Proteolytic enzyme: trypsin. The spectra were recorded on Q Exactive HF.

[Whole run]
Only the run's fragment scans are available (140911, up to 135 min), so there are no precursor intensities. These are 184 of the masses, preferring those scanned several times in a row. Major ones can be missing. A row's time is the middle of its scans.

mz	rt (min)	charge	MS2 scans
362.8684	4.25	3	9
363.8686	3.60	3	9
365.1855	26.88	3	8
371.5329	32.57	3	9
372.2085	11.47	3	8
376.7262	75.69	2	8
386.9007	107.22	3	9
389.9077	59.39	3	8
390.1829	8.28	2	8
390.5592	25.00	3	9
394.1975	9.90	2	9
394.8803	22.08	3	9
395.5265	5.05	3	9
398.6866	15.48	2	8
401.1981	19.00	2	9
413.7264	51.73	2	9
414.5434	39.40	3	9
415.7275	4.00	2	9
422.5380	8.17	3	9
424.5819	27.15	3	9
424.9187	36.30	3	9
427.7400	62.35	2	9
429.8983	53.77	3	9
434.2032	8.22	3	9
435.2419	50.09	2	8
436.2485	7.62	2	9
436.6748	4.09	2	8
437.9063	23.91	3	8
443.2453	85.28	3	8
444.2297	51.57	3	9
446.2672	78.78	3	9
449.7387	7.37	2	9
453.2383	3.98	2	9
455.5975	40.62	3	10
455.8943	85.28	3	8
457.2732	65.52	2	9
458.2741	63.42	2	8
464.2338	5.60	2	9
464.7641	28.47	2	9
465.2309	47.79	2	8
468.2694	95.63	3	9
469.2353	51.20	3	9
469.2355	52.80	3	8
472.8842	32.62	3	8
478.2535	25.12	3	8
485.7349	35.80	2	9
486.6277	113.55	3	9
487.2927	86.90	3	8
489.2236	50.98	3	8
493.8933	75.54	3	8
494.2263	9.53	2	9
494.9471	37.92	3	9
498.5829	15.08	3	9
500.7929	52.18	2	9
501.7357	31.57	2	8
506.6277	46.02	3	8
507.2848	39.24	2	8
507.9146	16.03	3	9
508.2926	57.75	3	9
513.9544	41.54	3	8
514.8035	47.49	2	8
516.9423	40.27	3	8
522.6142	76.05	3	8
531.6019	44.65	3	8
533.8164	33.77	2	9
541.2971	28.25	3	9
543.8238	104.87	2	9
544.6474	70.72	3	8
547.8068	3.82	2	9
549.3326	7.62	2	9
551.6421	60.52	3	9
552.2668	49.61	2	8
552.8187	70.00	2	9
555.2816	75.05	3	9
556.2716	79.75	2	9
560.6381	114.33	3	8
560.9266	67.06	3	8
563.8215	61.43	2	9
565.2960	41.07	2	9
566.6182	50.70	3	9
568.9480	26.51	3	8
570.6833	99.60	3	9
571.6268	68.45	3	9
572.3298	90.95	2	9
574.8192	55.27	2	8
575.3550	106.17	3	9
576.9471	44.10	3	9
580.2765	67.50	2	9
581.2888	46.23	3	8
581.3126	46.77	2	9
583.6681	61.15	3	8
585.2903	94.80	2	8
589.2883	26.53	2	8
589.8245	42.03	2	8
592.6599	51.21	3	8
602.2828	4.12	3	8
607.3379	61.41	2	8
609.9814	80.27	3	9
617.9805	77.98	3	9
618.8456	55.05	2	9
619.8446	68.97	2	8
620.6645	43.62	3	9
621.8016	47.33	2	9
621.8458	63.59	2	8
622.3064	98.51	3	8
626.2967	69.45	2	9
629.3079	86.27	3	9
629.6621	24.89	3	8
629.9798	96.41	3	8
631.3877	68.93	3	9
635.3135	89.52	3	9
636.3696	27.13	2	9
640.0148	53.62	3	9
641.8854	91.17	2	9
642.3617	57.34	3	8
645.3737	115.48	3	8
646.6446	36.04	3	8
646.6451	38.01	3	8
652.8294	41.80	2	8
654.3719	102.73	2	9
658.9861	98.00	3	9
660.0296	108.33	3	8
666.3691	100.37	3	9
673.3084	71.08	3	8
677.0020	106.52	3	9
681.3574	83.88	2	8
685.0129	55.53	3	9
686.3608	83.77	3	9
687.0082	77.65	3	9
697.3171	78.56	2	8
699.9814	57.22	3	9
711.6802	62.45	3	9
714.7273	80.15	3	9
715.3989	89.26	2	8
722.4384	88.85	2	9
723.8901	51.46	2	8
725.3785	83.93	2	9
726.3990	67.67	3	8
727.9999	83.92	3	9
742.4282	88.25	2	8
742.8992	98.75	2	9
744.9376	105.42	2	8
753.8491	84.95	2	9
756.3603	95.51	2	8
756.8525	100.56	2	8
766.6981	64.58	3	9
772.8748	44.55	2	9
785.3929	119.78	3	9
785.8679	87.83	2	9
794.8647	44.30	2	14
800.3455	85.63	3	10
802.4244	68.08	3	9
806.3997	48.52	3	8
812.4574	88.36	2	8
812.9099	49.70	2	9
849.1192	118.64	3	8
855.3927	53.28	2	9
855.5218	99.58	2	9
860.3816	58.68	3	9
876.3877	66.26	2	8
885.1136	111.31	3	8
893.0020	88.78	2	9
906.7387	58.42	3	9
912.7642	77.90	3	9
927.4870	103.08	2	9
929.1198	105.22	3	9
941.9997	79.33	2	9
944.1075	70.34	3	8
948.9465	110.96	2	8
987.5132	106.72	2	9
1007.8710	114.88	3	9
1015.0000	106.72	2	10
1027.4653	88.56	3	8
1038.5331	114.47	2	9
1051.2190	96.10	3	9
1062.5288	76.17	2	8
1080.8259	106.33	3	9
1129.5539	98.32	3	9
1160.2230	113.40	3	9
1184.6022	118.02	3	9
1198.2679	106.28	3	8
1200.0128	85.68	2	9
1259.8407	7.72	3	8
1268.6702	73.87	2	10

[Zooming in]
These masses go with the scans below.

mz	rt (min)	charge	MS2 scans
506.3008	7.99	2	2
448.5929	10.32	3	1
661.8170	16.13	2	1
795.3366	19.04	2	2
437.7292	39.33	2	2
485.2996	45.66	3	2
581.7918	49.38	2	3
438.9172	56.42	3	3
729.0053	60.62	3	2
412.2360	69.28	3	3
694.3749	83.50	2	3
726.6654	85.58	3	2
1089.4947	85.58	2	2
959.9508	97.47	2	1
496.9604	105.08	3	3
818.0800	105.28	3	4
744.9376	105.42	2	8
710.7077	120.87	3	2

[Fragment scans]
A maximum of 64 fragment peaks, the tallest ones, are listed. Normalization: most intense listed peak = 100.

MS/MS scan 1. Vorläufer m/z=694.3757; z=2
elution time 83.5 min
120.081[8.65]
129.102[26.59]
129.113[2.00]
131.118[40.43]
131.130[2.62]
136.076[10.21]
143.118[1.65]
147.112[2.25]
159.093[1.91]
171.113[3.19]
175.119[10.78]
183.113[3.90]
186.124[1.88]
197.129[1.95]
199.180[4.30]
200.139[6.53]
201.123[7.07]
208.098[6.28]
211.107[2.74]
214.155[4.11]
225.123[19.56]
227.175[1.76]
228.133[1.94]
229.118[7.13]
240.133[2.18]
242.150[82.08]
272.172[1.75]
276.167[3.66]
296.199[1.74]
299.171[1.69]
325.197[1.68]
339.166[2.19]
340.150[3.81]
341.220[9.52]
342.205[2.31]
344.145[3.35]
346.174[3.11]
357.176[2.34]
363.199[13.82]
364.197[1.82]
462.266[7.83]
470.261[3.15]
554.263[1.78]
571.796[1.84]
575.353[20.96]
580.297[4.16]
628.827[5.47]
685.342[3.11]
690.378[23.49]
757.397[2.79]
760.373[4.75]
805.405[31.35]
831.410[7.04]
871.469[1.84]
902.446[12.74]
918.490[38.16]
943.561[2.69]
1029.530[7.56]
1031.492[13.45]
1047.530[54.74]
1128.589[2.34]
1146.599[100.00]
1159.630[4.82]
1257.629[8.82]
Top candidate: LQVELDDLVSTR, probability 0.99
Peak assignments:
ion	m/z
Imm-R	129.11
y1	175.12
internal QV-CO	200.14
internal VE-CO	201.12
internal VE-H2O	211.11
a2	214.16
b2-NH3	225.12
internal QV	228.13
internal VE	229.12
b2	242.15
y2	276.17
internal QVE-H2O	339.17
b3	341.22
internal VEL	342.21
internal LDD	344.15
y3-NH3	346.17
internal QVE	357.18
y3	363.20
y4	462.27
b4	470.26
y5	575.35
y11-H2O^2	628.83
y6	690.38
y7	805.41
y8	918.49
y9-H2O	1029.53
y9	1047.53
y10-H2O	1128.59
y10	1146.60
y11-NH3	1257.63

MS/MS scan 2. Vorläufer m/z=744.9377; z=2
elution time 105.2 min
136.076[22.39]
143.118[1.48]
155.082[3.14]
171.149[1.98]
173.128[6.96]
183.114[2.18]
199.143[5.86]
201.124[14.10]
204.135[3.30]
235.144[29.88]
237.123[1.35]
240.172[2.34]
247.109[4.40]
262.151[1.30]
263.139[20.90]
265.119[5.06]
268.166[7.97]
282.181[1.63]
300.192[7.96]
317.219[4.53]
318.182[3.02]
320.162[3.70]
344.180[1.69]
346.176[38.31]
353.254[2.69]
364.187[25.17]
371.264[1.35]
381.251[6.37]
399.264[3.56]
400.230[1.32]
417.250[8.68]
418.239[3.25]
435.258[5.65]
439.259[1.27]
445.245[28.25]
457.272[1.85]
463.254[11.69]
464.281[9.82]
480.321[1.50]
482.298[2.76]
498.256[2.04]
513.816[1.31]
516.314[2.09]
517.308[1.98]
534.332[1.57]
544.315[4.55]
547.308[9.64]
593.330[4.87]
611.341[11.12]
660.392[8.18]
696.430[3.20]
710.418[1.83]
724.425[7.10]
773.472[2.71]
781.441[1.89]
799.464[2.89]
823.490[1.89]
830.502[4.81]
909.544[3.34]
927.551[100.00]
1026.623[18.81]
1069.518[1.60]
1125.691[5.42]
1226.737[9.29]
Top candidate: VYTVVPGILTELGK, probability 0.99
Peak assignments:
ion	m/z
Imm-Y	136.08
internal PG	155.08
internal VV-CO	171.15
internal TV-CO	173.13
internal TV-H2O	183.11
internal VV	199.14
internal TV	201.12
y2	204.14
a2	235.14
internal YT-CO	237.12
internal YT-H2O	247.11
b2	263.14
internal YT	265.12
internal PGI	268.17
y3-NH3	300.19
y3	317.22
internal LTE	344.18
b3-H2O	346.18
b3	364.19
internal PGIL	381.25
a4	435.26
b4-H2O	445.25
b4	463.25
y9^2	464.28
internal PGILT	482.30
y10^2	513.82
b5-H2O	544.32
y5	547.31
internal PGILTE	611.34
y6	660.39
y7	773.47
y8	830.50
y9-H2O	909.54
y9	927.55
y10	1026.62
y11	1125.69
y12	1226.74

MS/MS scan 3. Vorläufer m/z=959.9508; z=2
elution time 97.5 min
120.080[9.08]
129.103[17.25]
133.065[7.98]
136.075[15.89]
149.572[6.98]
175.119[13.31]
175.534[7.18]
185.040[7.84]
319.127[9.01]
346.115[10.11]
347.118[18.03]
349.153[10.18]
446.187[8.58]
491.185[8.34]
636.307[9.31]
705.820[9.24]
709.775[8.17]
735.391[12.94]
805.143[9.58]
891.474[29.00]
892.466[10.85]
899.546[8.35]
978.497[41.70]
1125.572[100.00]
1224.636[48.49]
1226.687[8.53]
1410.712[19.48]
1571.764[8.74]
Top candidate: YGQC[Carbamidomethyl]WVFSAVATTIC[Carbamidomethyl]R, probability 0.90
Peak assignments:
ion	m/z
Imm-F	120.08
Imm-Y	136.08
y1	175.12
internal GQC[Carbamidomethyl]	346.12
internal C[Carbamidomethyl]W	347.12
b3	349.15
internal C[Carbamidomethyl]WV	446.19
y8	891.47
y9	978.50
y10	1125.57
y11	1224.64
y12	1410.71

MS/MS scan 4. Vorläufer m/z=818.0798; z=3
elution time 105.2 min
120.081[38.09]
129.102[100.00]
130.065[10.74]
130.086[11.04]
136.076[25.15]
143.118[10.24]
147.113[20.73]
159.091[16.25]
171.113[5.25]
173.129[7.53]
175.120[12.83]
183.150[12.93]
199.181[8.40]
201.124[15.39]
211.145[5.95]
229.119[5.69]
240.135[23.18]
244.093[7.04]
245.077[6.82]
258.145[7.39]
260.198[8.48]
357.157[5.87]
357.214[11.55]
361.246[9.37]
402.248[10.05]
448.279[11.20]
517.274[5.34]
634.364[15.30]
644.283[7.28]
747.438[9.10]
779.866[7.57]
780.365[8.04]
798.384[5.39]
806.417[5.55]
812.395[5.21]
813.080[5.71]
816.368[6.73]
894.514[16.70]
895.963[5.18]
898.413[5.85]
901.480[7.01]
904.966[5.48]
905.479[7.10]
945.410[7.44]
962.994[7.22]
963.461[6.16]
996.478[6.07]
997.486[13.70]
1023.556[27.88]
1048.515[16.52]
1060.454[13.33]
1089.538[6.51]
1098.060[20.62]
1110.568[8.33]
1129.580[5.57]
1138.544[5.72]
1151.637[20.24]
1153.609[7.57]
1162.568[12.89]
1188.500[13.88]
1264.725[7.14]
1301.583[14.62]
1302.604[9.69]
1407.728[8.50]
Top candidate: KEVGDDATEEQLKEFIW[Oxidation]GTLK, probability 0.35
Peak assignments:
ion	m/z
Imm-F	120.08
y1-H2O	129.10
y1-NH3	130.09
y1	147.11
Imm-W	159.09
y4-NH3^2	201.12
b2-H2O	240.14
b2	258.15
y2	260.20
b3	357.21
y3	361.25
b6	644.28
parent-NH3^3	812.40
b8	816.37
y15-H2O^2	895.96
y15^2	904.97
b9	945.41
y18^2	1048.52
y19-NH3^2	1089.54
y19^2	1098.06
y20^2	1162.57

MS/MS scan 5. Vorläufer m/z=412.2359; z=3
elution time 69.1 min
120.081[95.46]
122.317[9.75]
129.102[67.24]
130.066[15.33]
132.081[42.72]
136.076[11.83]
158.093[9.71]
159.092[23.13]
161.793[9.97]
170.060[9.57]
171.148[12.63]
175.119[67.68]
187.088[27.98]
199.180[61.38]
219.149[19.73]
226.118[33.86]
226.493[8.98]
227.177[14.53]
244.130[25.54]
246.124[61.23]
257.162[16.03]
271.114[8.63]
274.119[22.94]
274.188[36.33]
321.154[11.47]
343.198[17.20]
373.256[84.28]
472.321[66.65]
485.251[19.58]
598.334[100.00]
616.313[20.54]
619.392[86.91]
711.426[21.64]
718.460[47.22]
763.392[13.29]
Top candidate: SWDKVFVVVR, probability 0.99
Peak assignments:
ion	m/z
Imm-F	120.08
y1-NH3	158.09
Imm-W	159.09
y1	175.12
internal DK	244.13
a2	246.12
y2-NH3	257.16
b2	274.12
y2	274.19
internal DKV	343.20
y3	373.26
y4	472.32
b5	616.31
y5	619.39
y6	718.46

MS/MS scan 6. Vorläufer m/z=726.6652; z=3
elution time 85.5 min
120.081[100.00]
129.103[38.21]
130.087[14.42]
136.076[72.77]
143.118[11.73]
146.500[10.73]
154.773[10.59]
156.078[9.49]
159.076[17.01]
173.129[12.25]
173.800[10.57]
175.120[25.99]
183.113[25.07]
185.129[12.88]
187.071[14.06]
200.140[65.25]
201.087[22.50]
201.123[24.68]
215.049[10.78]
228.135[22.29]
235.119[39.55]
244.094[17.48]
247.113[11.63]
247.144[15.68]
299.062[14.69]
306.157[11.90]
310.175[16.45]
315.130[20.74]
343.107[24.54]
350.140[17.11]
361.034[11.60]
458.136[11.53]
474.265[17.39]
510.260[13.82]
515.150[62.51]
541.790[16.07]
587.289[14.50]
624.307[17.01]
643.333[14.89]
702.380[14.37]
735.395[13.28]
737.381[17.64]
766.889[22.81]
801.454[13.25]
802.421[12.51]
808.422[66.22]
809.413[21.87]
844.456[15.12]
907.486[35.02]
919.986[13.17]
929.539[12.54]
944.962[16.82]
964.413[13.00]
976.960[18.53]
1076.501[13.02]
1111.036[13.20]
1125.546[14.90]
Top candidate: GEFYNEASNMQVAINEAYK, probability 0.90
Peak assignments:
ion	m/z
Imm-F	120.08
y1-H2O	129.10
y1-NH3	130.09
Imm-Y	136.08
a2	159.08
b2	187.07
y2	310.18
internal NEA	315.13
y4	510.26
y5	624.31
y6	737.38
y7	808.42
y8	907.49

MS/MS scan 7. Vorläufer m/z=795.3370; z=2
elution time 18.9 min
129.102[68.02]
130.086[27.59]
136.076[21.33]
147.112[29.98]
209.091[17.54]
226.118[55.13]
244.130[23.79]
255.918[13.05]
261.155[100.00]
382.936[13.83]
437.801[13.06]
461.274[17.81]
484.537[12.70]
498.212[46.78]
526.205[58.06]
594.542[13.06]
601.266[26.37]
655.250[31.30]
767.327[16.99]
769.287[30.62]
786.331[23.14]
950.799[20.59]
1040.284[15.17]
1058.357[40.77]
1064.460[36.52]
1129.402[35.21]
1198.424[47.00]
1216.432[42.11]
Top candidate: [Gln->pyro-Glu]-QNYHENC[Carbamidomethyl]EASINK, probability 0.99
Peak assignments:
ion	m/z
y1-H2O	129.10
y1-NH3	130.09
Imm-Y	136.08
y1	147.11
y2-NH3	244.13
y2	261.16
y4	461.27
a4	498.21
b4	526.21
y10^2	601.27
b5	655.25
b6	769.29
parent-H2O^2	786.33
b8	1058.36
y9	1064.46
b9	1129.40
b10-H2O	1198.42
b10	1216.43

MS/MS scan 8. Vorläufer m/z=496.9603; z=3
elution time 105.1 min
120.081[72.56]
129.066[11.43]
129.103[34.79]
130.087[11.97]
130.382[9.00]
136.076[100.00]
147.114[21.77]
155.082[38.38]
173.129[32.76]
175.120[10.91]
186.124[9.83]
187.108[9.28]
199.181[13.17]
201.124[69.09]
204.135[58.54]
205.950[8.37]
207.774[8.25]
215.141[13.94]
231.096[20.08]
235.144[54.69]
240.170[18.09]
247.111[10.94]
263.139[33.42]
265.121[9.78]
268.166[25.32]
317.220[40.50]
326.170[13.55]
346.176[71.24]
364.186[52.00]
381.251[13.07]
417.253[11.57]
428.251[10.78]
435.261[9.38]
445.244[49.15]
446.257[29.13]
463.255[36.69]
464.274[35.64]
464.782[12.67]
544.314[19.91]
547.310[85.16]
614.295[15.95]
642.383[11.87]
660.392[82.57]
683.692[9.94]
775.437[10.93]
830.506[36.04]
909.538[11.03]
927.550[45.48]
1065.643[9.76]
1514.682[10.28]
Same neutral mass as scan 2, in a different charge state and at about the same time. Shared peaks include that scan's b4, y2, y3, y5, y6, y8, y9 and y9^2.
Top candidate: VYTVVPGILTELGK, probability 0.99
Peak assignments:
ion	m/z
y1-H2O	129.10
y1-NH3	130.09
Imm-Y	136.08
y1	147.11
internal PG	155.08
internal TV-CO	173.13
y2-H2O	186.12
y2-NH3	187.11
internal TV	201.12
y2	204.14
internal LT	215.14
internal TE	231.10
a2	235.14
b2	263.14
internal YT	265.12
internal PGI	268.17
y3	317.22
b3-H2O	346.18
b3	364.19
internal PGIL	381.25
y4-H2O	428.25
a4	435.26
b4-H2O	445.24
y4	446.26
b4	463.26
y9^2	464.27
b5-H2O	544.31
y5	547.31
y6-H2O	642.38
y6	660.39
y8	830.51
y9-H2O	909.54
y9	927.55

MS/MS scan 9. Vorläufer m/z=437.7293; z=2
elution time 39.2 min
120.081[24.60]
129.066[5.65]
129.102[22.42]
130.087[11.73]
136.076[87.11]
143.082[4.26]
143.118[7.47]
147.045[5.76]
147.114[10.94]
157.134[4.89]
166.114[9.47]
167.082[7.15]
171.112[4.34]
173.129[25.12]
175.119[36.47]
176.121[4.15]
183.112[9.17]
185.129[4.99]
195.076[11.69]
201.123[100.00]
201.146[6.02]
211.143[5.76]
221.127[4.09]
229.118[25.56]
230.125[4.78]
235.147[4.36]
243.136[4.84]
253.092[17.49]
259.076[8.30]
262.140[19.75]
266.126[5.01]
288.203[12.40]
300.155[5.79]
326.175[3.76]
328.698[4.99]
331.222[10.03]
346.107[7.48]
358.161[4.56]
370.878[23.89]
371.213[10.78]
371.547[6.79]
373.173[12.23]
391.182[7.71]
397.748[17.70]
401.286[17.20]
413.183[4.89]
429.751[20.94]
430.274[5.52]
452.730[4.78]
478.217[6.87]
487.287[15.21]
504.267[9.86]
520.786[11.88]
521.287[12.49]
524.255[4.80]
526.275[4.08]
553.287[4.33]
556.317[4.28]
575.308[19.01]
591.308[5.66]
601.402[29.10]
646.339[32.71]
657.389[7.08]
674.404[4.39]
Top candidate: DLAALEDK, probability 0.95
Peak assignments:
ion	m/z
y1-H2O	129.10
y1-NH3	130.09
y1	147.11
a2	201.12
b2	229.12
y2	262.14
b3	300.16
internal LED	358.16
y7-H2O^2	371.21
y3-H2O	373.17
y3	391.18
y4	504.27
y5	575.31
y6	646.34

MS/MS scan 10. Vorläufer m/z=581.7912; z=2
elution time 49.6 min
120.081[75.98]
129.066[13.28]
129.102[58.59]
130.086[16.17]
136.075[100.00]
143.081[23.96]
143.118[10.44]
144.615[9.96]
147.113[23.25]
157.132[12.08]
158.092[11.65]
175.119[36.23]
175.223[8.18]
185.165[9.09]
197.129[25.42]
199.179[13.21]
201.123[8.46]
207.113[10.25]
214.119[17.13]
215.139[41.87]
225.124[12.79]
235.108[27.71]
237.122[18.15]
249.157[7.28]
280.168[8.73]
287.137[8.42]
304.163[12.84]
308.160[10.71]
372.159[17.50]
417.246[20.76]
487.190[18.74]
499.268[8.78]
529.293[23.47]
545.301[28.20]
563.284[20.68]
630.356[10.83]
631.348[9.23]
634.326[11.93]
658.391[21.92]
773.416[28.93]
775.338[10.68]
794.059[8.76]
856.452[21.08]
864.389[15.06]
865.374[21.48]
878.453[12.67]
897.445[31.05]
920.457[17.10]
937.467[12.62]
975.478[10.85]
Top candidate: ELM[Oxidation]DLQLER, probability 0.99
Peak assignments:
ion	m/z
y1-NH3	158.09
y1	175.12
a2	215.14
b2-H2O	225.12
y2-NH3	287.14
y2	304.16
b3-H2O	372.16
y3	417.25
b4-H2O	487.19
y4	545.30
y5	658.39
y6	773.42
y7-CH4SO	856.45
y7	920.46

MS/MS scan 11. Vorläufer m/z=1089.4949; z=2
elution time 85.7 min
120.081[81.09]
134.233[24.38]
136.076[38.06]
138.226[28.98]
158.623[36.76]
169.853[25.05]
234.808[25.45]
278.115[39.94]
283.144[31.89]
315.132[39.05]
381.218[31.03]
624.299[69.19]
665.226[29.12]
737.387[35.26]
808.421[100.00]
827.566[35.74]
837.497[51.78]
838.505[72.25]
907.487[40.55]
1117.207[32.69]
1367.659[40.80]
The same neutral mass as scan 6, at another charge and at about the same time. Recurring here: scan 6's y5, y6, y7 and y8.
Top candidate: GEFYNEASNMQVAINEAYK, probability 0.90
Peak assignments:
ion	m/z
Imm-F	120.08
Imm-Y	136.08
internal YN	278.12
internal NEA	315.13
y3	381.22
y5	624.30
y6	737.39
y7	808.42
y8	907.49
y12	1367.66

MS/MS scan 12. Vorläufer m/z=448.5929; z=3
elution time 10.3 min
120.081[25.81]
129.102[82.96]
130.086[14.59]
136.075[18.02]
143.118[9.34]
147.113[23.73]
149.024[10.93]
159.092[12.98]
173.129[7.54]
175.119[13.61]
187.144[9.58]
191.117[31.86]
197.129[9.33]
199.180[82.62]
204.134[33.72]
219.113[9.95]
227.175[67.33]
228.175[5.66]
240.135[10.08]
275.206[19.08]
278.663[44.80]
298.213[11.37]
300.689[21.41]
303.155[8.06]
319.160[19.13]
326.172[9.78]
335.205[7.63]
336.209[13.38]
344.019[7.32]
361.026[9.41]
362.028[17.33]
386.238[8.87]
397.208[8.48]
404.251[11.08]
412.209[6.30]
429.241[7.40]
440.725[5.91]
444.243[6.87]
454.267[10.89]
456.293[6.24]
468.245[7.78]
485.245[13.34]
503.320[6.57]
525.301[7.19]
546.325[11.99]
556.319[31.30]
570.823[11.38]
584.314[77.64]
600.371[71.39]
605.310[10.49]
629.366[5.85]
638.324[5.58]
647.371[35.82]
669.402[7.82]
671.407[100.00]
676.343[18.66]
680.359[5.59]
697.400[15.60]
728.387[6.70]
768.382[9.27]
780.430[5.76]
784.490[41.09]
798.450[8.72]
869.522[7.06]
Top candidate: VGRDGVITVKDGK, probability 0.99
Peak assignments:
ion	m/z
a2	129.10
y1-NH3	130.09
y1	147.11
y2	204.13
y3	319.16
y4-H2O	429.24
internal TVKD	444.24
b5	485.25
y5	546.33
a6	556.32
b11^2	570.82
b6	584.31
y6-H2O	629.37
y6	647.37
a7	669.40
b7	697.40
b8-H2O	780.43
b8	798.45

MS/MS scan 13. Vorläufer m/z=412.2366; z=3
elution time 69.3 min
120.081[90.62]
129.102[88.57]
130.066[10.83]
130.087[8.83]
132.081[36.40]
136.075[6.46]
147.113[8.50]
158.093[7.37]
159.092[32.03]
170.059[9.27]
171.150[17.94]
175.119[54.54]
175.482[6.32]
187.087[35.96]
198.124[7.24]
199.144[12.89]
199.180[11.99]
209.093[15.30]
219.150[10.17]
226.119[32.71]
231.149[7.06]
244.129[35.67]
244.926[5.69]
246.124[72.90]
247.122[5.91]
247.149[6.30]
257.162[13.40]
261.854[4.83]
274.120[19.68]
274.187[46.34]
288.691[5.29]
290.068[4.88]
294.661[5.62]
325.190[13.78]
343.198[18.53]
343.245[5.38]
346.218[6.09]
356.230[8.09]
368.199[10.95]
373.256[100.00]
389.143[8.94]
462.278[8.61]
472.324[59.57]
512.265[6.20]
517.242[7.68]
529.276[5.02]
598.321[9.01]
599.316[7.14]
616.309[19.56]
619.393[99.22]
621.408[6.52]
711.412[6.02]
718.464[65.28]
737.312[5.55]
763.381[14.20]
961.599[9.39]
The same precursor as scan 5 and at about the same time. Recurring here: scan 5's b2, b5, y1, y2, y3, y4, y5 and y6.
Top candidate: SWDKVFVVVR, probability 0.99
Peak assignments:
ion	m/z
Imm-F	120.08
y1-NH3	158.09
Imm-W	159.09
internal VV-CO	171.15
y1	175.12
internal VV	199.14
internal DK	244.13
a2	246.12
y2-NH3	257.16
b2	274.12
y2	274.19
internal DKV	343.20
y3-NH3	356.23
y3	373.26
b3	389.14
y4	472.32
b4	517.24
internal WDKV	529.28
b5	616.31
y5	619.39
y6	718.46
b6	763.38

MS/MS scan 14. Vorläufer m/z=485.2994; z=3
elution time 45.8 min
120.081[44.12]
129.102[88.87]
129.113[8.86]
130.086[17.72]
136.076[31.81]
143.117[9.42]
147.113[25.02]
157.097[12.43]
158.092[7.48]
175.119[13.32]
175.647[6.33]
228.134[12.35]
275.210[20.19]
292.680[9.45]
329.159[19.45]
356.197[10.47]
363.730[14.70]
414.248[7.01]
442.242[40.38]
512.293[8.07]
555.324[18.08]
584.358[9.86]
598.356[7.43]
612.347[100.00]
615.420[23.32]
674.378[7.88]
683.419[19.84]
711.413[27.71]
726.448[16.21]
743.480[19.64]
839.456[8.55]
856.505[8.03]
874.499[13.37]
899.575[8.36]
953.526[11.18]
Top candidate: GRDLIGVQNLIKK, probability 0.99
Peak assignments:
ion	m/z
y1-H2O	129.10
Imm-R	129.11
y1-NH3	130.09
y1	147.11
internal GV	157.10
internal VQ	228.13
y2	275.21
b3	329.16
internal QNL	356.20
y6-NH3^2	363.73
a4	414.25
b4	442.24
b5	555.32
b6	612.35
y5	615.42
a7	683.42
b7	711.41
y6-NH3	726.45
y6	743.48
y8	899.58
b9	953.53

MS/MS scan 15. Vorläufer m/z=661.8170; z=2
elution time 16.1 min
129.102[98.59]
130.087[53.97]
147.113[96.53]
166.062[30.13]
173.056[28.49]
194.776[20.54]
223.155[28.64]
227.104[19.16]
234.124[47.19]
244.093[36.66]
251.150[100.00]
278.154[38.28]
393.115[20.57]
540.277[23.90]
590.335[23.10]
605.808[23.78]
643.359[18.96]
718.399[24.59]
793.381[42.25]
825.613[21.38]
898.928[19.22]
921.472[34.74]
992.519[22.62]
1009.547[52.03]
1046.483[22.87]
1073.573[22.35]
Top candidate: GDASAKDIDTAMK, probability 0.99
Peak assignments:
ion	m/z
y1-H2O	129.10
y1-NH3	130.09
y1	147.11
b2	173.06
b3	244.09
y2	278.15
y10^2	540.28
y7	793.38
y8	921.47
y9	992.52

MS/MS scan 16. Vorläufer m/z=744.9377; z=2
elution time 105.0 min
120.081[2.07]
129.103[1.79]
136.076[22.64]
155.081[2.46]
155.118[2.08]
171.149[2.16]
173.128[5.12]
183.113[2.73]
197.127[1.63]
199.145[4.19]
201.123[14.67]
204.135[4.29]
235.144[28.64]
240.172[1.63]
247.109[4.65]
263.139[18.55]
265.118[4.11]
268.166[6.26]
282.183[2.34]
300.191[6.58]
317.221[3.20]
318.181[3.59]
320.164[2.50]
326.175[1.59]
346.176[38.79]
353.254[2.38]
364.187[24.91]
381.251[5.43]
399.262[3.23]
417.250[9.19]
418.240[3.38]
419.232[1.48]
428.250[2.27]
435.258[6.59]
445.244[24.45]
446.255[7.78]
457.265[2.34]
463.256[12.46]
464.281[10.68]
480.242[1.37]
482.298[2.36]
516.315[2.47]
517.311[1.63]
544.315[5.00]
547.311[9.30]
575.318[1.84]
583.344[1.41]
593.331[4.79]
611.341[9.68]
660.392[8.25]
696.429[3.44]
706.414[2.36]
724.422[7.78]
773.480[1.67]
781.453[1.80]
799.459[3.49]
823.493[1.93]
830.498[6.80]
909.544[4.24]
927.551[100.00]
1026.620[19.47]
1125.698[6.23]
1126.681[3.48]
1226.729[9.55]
The same precursor as scan 2 and at about the same time. Shared peaks include scan 2's y6, y7, y8, y9, y9^2, y10, y11 and y12.
Top candidate: VYTVVPGILTELGK, probability 0.99
Peak assignments:
ion	m/z
y1-H2O	129.10
Imm-Y	136.08
internal PG	155.08
internal VV-CO	171.15
internal TV-CO	173.13
internal TV-H2O	183.11
internal VP	197.13
internal VV	199.15
internal TV	201.12
y2	204.14
a2	235.14
internal YT-H2O	247.11
b2	263.14
internal YT	265.12
internal PGI	268.17
y3-NH3	300.19
y3	317.22
b3-H2O	346.18
b3	364.19
internal PGIL	381.25
y4-H2O	428.25
a4	435.26
b4-H2O	445.24
internal ILTE	457.27
b4	463.26
y9^2	464.28
internal PGILT	482.30
b5-H2O	544.32
y5	547.31
internal PGILTE	611.34
y6	660.39
y7	773.48
y8	830.50
y9-H2O	909.54
y9	927.55
y10	1026.62
y11	1125.70
y12	1226.73

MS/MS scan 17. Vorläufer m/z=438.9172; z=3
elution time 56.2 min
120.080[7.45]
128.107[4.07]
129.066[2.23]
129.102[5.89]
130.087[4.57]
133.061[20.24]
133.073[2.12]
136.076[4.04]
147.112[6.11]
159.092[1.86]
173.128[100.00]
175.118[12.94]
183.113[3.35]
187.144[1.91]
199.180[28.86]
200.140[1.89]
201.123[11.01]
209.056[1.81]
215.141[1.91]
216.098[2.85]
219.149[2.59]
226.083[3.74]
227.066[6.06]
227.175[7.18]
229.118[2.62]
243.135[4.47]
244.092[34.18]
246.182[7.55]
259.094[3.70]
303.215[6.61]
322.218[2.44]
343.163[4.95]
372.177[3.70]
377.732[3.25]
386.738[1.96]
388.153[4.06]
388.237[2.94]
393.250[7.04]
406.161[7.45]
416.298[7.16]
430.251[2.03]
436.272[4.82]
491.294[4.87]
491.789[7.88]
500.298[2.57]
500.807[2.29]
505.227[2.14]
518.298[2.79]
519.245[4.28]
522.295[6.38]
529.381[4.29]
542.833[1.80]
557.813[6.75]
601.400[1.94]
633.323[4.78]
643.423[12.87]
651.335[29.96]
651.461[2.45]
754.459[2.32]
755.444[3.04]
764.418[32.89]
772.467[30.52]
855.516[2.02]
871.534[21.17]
Top candidate: SIDQVENLIKR, probability 0.99
Peak assignments:
ion	m/z
a2	173.13
y1	175.12
b2-H2O	183.11
internal LI-CO	199.18
y3-NH3^2	200.14
b2	201.12
internal DQ-CO	216.10
internal LI	227.18
internal ID	229.12
internal DQ	244.09
y2	303.22
y5^2	322.22
internal DQV	343.16
y6-H2O^2	377.73
y6^2	386.74
y3	416.30
y7^2	436.27
y8-H2O^2	491.29
y8-NH3^2	491.79
y8^2	500.30
y4	529.38
y9^2	557.81
y5	643.42
y6-H2O	754.46
y6-NH3	755.44
y6	772.47
y7	871.53

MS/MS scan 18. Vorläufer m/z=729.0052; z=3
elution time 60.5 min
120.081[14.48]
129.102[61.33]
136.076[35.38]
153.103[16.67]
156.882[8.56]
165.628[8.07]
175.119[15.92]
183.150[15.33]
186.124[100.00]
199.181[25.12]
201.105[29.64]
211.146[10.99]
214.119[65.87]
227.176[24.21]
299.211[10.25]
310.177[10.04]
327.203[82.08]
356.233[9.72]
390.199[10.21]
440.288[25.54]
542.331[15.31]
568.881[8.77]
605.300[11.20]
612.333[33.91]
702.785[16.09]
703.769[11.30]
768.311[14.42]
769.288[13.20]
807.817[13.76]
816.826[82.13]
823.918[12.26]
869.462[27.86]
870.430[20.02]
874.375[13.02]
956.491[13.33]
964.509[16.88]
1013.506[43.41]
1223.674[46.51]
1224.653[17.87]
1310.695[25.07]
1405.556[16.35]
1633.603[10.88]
Top candidate: NVLLLPM[Oxidation]GAC[Carbamidomethyl]DDGAHSQNEK, probability 0.90
Peak assignments:
ion	m/z
y1-H2O	129.10
internal LP-CO	183.15
a2	186.12
internal LL-CO	199.18
internal LP	211.15
b2	214.12
internal LL	227.18
a3	299.21
b3-NH3	310.18
b3	327.20
y3	390.20
b4	440.29
y15-H2O^2	807.82
y15^2	816.83

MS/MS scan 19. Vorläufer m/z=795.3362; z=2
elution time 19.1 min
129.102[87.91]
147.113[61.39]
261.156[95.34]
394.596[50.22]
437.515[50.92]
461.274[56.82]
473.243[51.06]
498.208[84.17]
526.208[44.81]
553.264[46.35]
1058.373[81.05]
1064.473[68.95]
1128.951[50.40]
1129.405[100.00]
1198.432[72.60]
The same precursor as scan 7 and at about the same time. The peaks in common include that scan's b4, b8, b9, y1, y2, y4 and y9.
Top candidate: [Gln->pyro-Glu]-QNYHENC[Carbamidomethyl]EASINK, probability 0.90
Peak assignments:
ion	m/z
y1-H2O	129.10
y1	147.11
y2	261.16
y4	461.27
a4	498.21
b4	526.21
b8	1058.37
y9	1064.47
b9	1129.41
b10-H2O	1198.43

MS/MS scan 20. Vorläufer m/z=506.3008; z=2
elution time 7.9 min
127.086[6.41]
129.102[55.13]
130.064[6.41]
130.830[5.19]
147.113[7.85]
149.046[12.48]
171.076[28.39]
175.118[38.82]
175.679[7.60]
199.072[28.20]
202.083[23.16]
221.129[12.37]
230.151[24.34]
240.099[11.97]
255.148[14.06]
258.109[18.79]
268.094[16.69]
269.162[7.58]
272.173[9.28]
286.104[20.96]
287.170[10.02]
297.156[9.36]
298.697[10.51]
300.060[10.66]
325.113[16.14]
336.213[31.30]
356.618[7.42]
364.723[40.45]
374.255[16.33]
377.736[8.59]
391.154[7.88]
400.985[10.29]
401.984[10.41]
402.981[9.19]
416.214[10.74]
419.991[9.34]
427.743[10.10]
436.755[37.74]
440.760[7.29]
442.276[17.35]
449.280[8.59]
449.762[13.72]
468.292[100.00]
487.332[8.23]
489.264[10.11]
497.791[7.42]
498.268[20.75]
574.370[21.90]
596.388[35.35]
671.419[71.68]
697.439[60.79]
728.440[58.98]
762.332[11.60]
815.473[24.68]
Top candidate: KTGEPVPKR, probability 0.30
Peak assignments:
ion	m/z
y1	175.12
b2	230.15
b3-H2O	269.16
b3	287.17
y5^2	298.70
b4	416.21
parent-NH3^2	497.79
y5	596.39

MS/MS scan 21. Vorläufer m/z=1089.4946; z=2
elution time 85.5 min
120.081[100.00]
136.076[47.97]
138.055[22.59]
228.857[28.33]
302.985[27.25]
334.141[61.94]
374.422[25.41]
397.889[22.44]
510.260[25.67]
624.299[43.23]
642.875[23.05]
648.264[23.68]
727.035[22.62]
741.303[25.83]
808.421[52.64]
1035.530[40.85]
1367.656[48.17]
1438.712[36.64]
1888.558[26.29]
Same precursor as scan 11 and at about the same time. Recurring here: that scan's y5, y7 and y12.
Top candidate: GEFYNEASNMQVAINEAYK, probability 0.90
Peak assignments:
ion	m/z
Imm-F	120.08
Imm-Y	136.08
b3	334.14
y4	510.26
y5	624.30
y7	808.42
y9	1035.53
y12	1367.66
y13	1438.71

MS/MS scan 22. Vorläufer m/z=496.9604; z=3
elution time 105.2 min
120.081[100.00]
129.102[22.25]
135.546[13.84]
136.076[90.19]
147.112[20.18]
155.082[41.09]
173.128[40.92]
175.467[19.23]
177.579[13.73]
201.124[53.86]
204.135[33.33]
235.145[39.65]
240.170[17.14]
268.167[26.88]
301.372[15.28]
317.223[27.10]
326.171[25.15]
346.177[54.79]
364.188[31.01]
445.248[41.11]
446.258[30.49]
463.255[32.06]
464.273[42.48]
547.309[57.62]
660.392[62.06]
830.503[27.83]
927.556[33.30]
Same precursor as scan 8 and at about the same time. The peaks in common include scan 8's y2, y3, y4, y5, y6, y8, y9 and y9^2.
Top candidate: VYTVVPGILTELGK, probability 0.99
Peak assignments:
ion	m/z
y1-H2O	129.10
Imm-Y	136.08
y1	147.11
internal PG	155.08
internal TV-CO	173.13
internal TV	201.12
y2	204.14
a2	235.15
internal PGI	268.17
y3	317.22
b3-H2O	346.18
b3	364.19
b4-H2O	445.25
y4	446.26
b4	463.26
y9^2	464.27
y5	547.31
y6	660.39
y8	830.50
y9	927.56

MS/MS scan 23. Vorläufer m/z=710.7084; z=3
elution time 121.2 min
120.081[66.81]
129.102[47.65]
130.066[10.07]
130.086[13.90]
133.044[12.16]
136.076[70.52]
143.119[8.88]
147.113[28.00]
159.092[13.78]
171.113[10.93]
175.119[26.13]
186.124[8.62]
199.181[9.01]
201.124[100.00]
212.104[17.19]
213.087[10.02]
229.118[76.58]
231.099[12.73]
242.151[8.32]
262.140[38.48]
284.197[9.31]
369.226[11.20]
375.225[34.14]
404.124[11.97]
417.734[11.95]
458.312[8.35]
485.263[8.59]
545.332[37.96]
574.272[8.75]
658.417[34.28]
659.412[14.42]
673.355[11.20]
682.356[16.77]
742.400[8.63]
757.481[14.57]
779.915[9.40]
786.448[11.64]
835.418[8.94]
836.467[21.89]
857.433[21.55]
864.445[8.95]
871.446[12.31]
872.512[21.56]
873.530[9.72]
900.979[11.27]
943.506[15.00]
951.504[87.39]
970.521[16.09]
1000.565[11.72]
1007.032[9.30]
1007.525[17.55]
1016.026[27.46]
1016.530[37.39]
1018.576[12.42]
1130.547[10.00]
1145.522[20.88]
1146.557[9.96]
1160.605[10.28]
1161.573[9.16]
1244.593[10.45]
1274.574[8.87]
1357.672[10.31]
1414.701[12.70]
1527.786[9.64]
Top candidate: VETELREICQDVLNLLDK, probability 0.99
Peak assignments:
ion	m/z
y1-H2O	129.10
y1-NH3	130.09
y1	147.11
a2	201.12
b2	229.12
y2	262.14
y3	375.23
y13^2	779.92
y14^2	836.47
b7	857.43
y15^2	900.98
y16^2	951.50
b8	970.52
y17^2	1016.03
y17^2 iso1	1016.53
y10	1160.61

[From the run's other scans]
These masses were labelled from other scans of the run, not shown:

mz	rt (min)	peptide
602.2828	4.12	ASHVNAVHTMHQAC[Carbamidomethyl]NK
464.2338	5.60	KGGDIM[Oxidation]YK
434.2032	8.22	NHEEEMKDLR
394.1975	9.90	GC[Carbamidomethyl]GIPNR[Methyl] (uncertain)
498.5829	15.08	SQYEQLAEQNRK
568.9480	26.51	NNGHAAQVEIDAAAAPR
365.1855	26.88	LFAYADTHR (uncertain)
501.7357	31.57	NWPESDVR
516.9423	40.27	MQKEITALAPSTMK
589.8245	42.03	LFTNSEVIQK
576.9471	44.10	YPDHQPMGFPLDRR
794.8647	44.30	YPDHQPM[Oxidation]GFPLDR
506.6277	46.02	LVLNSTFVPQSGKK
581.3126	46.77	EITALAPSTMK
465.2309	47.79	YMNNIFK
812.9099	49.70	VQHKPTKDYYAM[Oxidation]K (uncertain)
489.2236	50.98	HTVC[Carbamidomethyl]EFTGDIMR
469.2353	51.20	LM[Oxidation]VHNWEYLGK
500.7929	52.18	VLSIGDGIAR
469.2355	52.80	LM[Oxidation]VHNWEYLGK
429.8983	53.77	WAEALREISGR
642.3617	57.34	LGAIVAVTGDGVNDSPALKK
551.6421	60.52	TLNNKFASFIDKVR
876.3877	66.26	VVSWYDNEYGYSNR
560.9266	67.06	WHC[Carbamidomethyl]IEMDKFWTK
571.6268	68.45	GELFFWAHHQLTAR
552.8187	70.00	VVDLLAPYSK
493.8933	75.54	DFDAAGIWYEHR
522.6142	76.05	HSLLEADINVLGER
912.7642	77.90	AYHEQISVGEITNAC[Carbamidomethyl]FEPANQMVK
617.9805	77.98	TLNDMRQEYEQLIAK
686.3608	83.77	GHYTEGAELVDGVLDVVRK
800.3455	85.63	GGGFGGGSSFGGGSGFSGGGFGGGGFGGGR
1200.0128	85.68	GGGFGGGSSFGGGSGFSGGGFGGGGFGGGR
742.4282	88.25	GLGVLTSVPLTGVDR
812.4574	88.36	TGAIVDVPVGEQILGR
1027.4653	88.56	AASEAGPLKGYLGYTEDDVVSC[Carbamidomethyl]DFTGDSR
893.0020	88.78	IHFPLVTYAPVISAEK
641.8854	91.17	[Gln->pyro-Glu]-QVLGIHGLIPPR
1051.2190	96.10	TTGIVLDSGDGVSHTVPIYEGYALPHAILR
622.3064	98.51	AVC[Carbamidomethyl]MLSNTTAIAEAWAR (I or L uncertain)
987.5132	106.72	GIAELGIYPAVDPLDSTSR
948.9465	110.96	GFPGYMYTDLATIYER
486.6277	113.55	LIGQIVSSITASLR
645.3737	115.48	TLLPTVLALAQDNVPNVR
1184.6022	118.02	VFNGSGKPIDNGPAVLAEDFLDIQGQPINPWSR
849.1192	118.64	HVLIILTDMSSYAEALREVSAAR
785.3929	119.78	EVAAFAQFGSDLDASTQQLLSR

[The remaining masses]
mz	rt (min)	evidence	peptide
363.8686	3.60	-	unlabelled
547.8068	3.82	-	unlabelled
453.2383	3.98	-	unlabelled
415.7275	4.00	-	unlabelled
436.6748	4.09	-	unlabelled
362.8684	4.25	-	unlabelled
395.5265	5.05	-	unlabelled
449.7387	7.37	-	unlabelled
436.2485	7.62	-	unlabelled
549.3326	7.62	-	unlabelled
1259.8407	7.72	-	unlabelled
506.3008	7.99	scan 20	KTGEPVPKR (only a guess)
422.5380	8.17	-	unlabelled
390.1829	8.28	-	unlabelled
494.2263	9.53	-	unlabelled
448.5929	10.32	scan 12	VGRDGVITVKDGK
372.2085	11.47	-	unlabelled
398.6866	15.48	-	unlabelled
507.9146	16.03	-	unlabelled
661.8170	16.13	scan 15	GDASAKDIDTAMK
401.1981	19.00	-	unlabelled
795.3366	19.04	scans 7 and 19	[Gln->pyro-Glu]-QNYHENC[Carbamidomethyl]EASINK
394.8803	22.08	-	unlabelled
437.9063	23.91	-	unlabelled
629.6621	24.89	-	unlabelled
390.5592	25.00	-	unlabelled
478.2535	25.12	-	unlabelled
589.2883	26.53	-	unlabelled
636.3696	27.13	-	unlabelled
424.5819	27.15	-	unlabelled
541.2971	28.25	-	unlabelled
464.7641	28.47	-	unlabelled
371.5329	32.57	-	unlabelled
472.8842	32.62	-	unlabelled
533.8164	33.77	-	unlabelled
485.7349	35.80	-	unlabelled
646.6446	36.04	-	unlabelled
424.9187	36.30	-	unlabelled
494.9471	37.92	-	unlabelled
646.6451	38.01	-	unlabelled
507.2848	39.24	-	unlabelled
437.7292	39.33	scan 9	DLAALEDK
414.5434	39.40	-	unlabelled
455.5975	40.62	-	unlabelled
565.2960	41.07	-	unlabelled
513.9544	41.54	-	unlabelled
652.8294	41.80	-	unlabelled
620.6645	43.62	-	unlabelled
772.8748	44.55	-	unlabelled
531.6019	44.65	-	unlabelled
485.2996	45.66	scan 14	GRDLIGVQNLIKK
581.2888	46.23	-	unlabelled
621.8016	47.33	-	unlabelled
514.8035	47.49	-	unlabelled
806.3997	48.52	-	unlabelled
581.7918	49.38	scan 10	ELM[Oxidation]DLQLER
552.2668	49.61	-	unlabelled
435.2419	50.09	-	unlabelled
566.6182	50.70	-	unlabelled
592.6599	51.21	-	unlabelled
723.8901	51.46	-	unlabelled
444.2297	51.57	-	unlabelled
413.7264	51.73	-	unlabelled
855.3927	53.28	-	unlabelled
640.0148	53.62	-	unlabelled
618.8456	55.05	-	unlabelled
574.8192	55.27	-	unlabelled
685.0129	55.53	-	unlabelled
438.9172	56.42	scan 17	SIDQVENLIKR
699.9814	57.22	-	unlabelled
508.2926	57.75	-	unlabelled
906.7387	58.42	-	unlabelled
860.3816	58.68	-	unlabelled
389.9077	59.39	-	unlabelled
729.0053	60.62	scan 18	NVLLLPM[Oxidation]GAC[Carbamidomethyl]DDGAHSQNEK
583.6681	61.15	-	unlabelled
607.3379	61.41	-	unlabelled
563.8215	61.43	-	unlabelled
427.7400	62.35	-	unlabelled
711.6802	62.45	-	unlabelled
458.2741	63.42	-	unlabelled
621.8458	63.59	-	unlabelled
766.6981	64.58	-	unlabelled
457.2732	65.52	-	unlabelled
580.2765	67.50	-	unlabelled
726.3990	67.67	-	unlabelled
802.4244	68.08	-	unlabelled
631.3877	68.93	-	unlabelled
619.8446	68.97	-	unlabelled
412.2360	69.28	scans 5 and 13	SWDKVFVVVR
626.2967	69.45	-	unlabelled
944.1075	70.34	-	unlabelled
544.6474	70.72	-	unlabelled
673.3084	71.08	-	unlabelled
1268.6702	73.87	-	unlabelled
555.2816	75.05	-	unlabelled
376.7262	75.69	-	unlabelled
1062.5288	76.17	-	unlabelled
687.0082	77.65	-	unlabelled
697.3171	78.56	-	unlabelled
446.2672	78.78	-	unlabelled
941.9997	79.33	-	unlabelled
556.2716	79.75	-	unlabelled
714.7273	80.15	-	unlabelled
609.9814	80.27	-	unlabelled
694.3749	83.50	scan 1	LQVELDDLVSTR
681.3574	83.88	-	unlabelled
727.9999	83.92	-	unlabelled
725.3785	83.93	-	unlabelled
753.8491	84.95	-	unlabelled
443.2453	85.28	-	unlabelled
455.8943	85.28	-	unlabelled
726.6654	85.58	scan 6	GEFYNEASNMQVAINEAYK
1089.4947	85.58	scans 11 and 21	GEFYNEASNMQVAINEAYK
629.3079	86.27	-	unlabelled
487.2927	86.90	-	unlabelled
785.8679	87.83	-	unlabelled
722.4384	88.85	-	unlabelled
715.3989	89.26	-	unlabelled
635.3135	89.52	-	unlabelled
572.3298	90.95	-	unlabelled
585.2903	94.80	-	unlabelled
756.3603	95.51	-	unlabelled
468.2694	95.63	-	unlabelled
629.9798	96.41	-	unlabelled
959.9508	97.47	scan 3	YGQC[Carbamidomethyl]WVFSAVATTIC[Carbamidomethyl]R
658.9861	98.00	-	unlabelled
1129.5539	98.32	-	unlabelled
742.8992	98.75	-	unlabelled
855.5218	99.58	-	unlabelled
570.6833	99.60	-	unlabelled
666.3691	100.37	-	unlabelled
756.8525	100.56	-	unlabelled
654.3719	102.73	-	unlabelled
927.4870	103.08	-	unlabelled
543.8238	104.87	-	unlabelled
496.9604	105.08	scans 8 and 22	VYTVVPGILTELGK
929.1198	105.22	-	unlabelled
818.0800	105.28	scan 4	KEVGDDATEEQLKEFIW[Oxidation]GTLK (only a guess)
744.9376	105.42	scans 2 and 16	VYTVVPGILTELGK
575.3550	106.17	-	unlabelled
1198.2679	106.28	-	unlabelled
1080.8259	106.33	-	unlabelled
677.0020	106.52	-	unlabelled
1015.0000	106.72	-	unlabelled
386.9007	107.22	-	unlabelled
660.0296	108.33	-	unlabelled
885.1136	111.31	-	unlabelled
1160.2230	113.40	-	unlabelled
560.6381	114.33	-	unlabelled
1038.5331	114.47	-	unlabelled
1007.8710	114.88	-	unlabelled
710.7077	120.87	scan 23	VETELREICQDVLNLLDK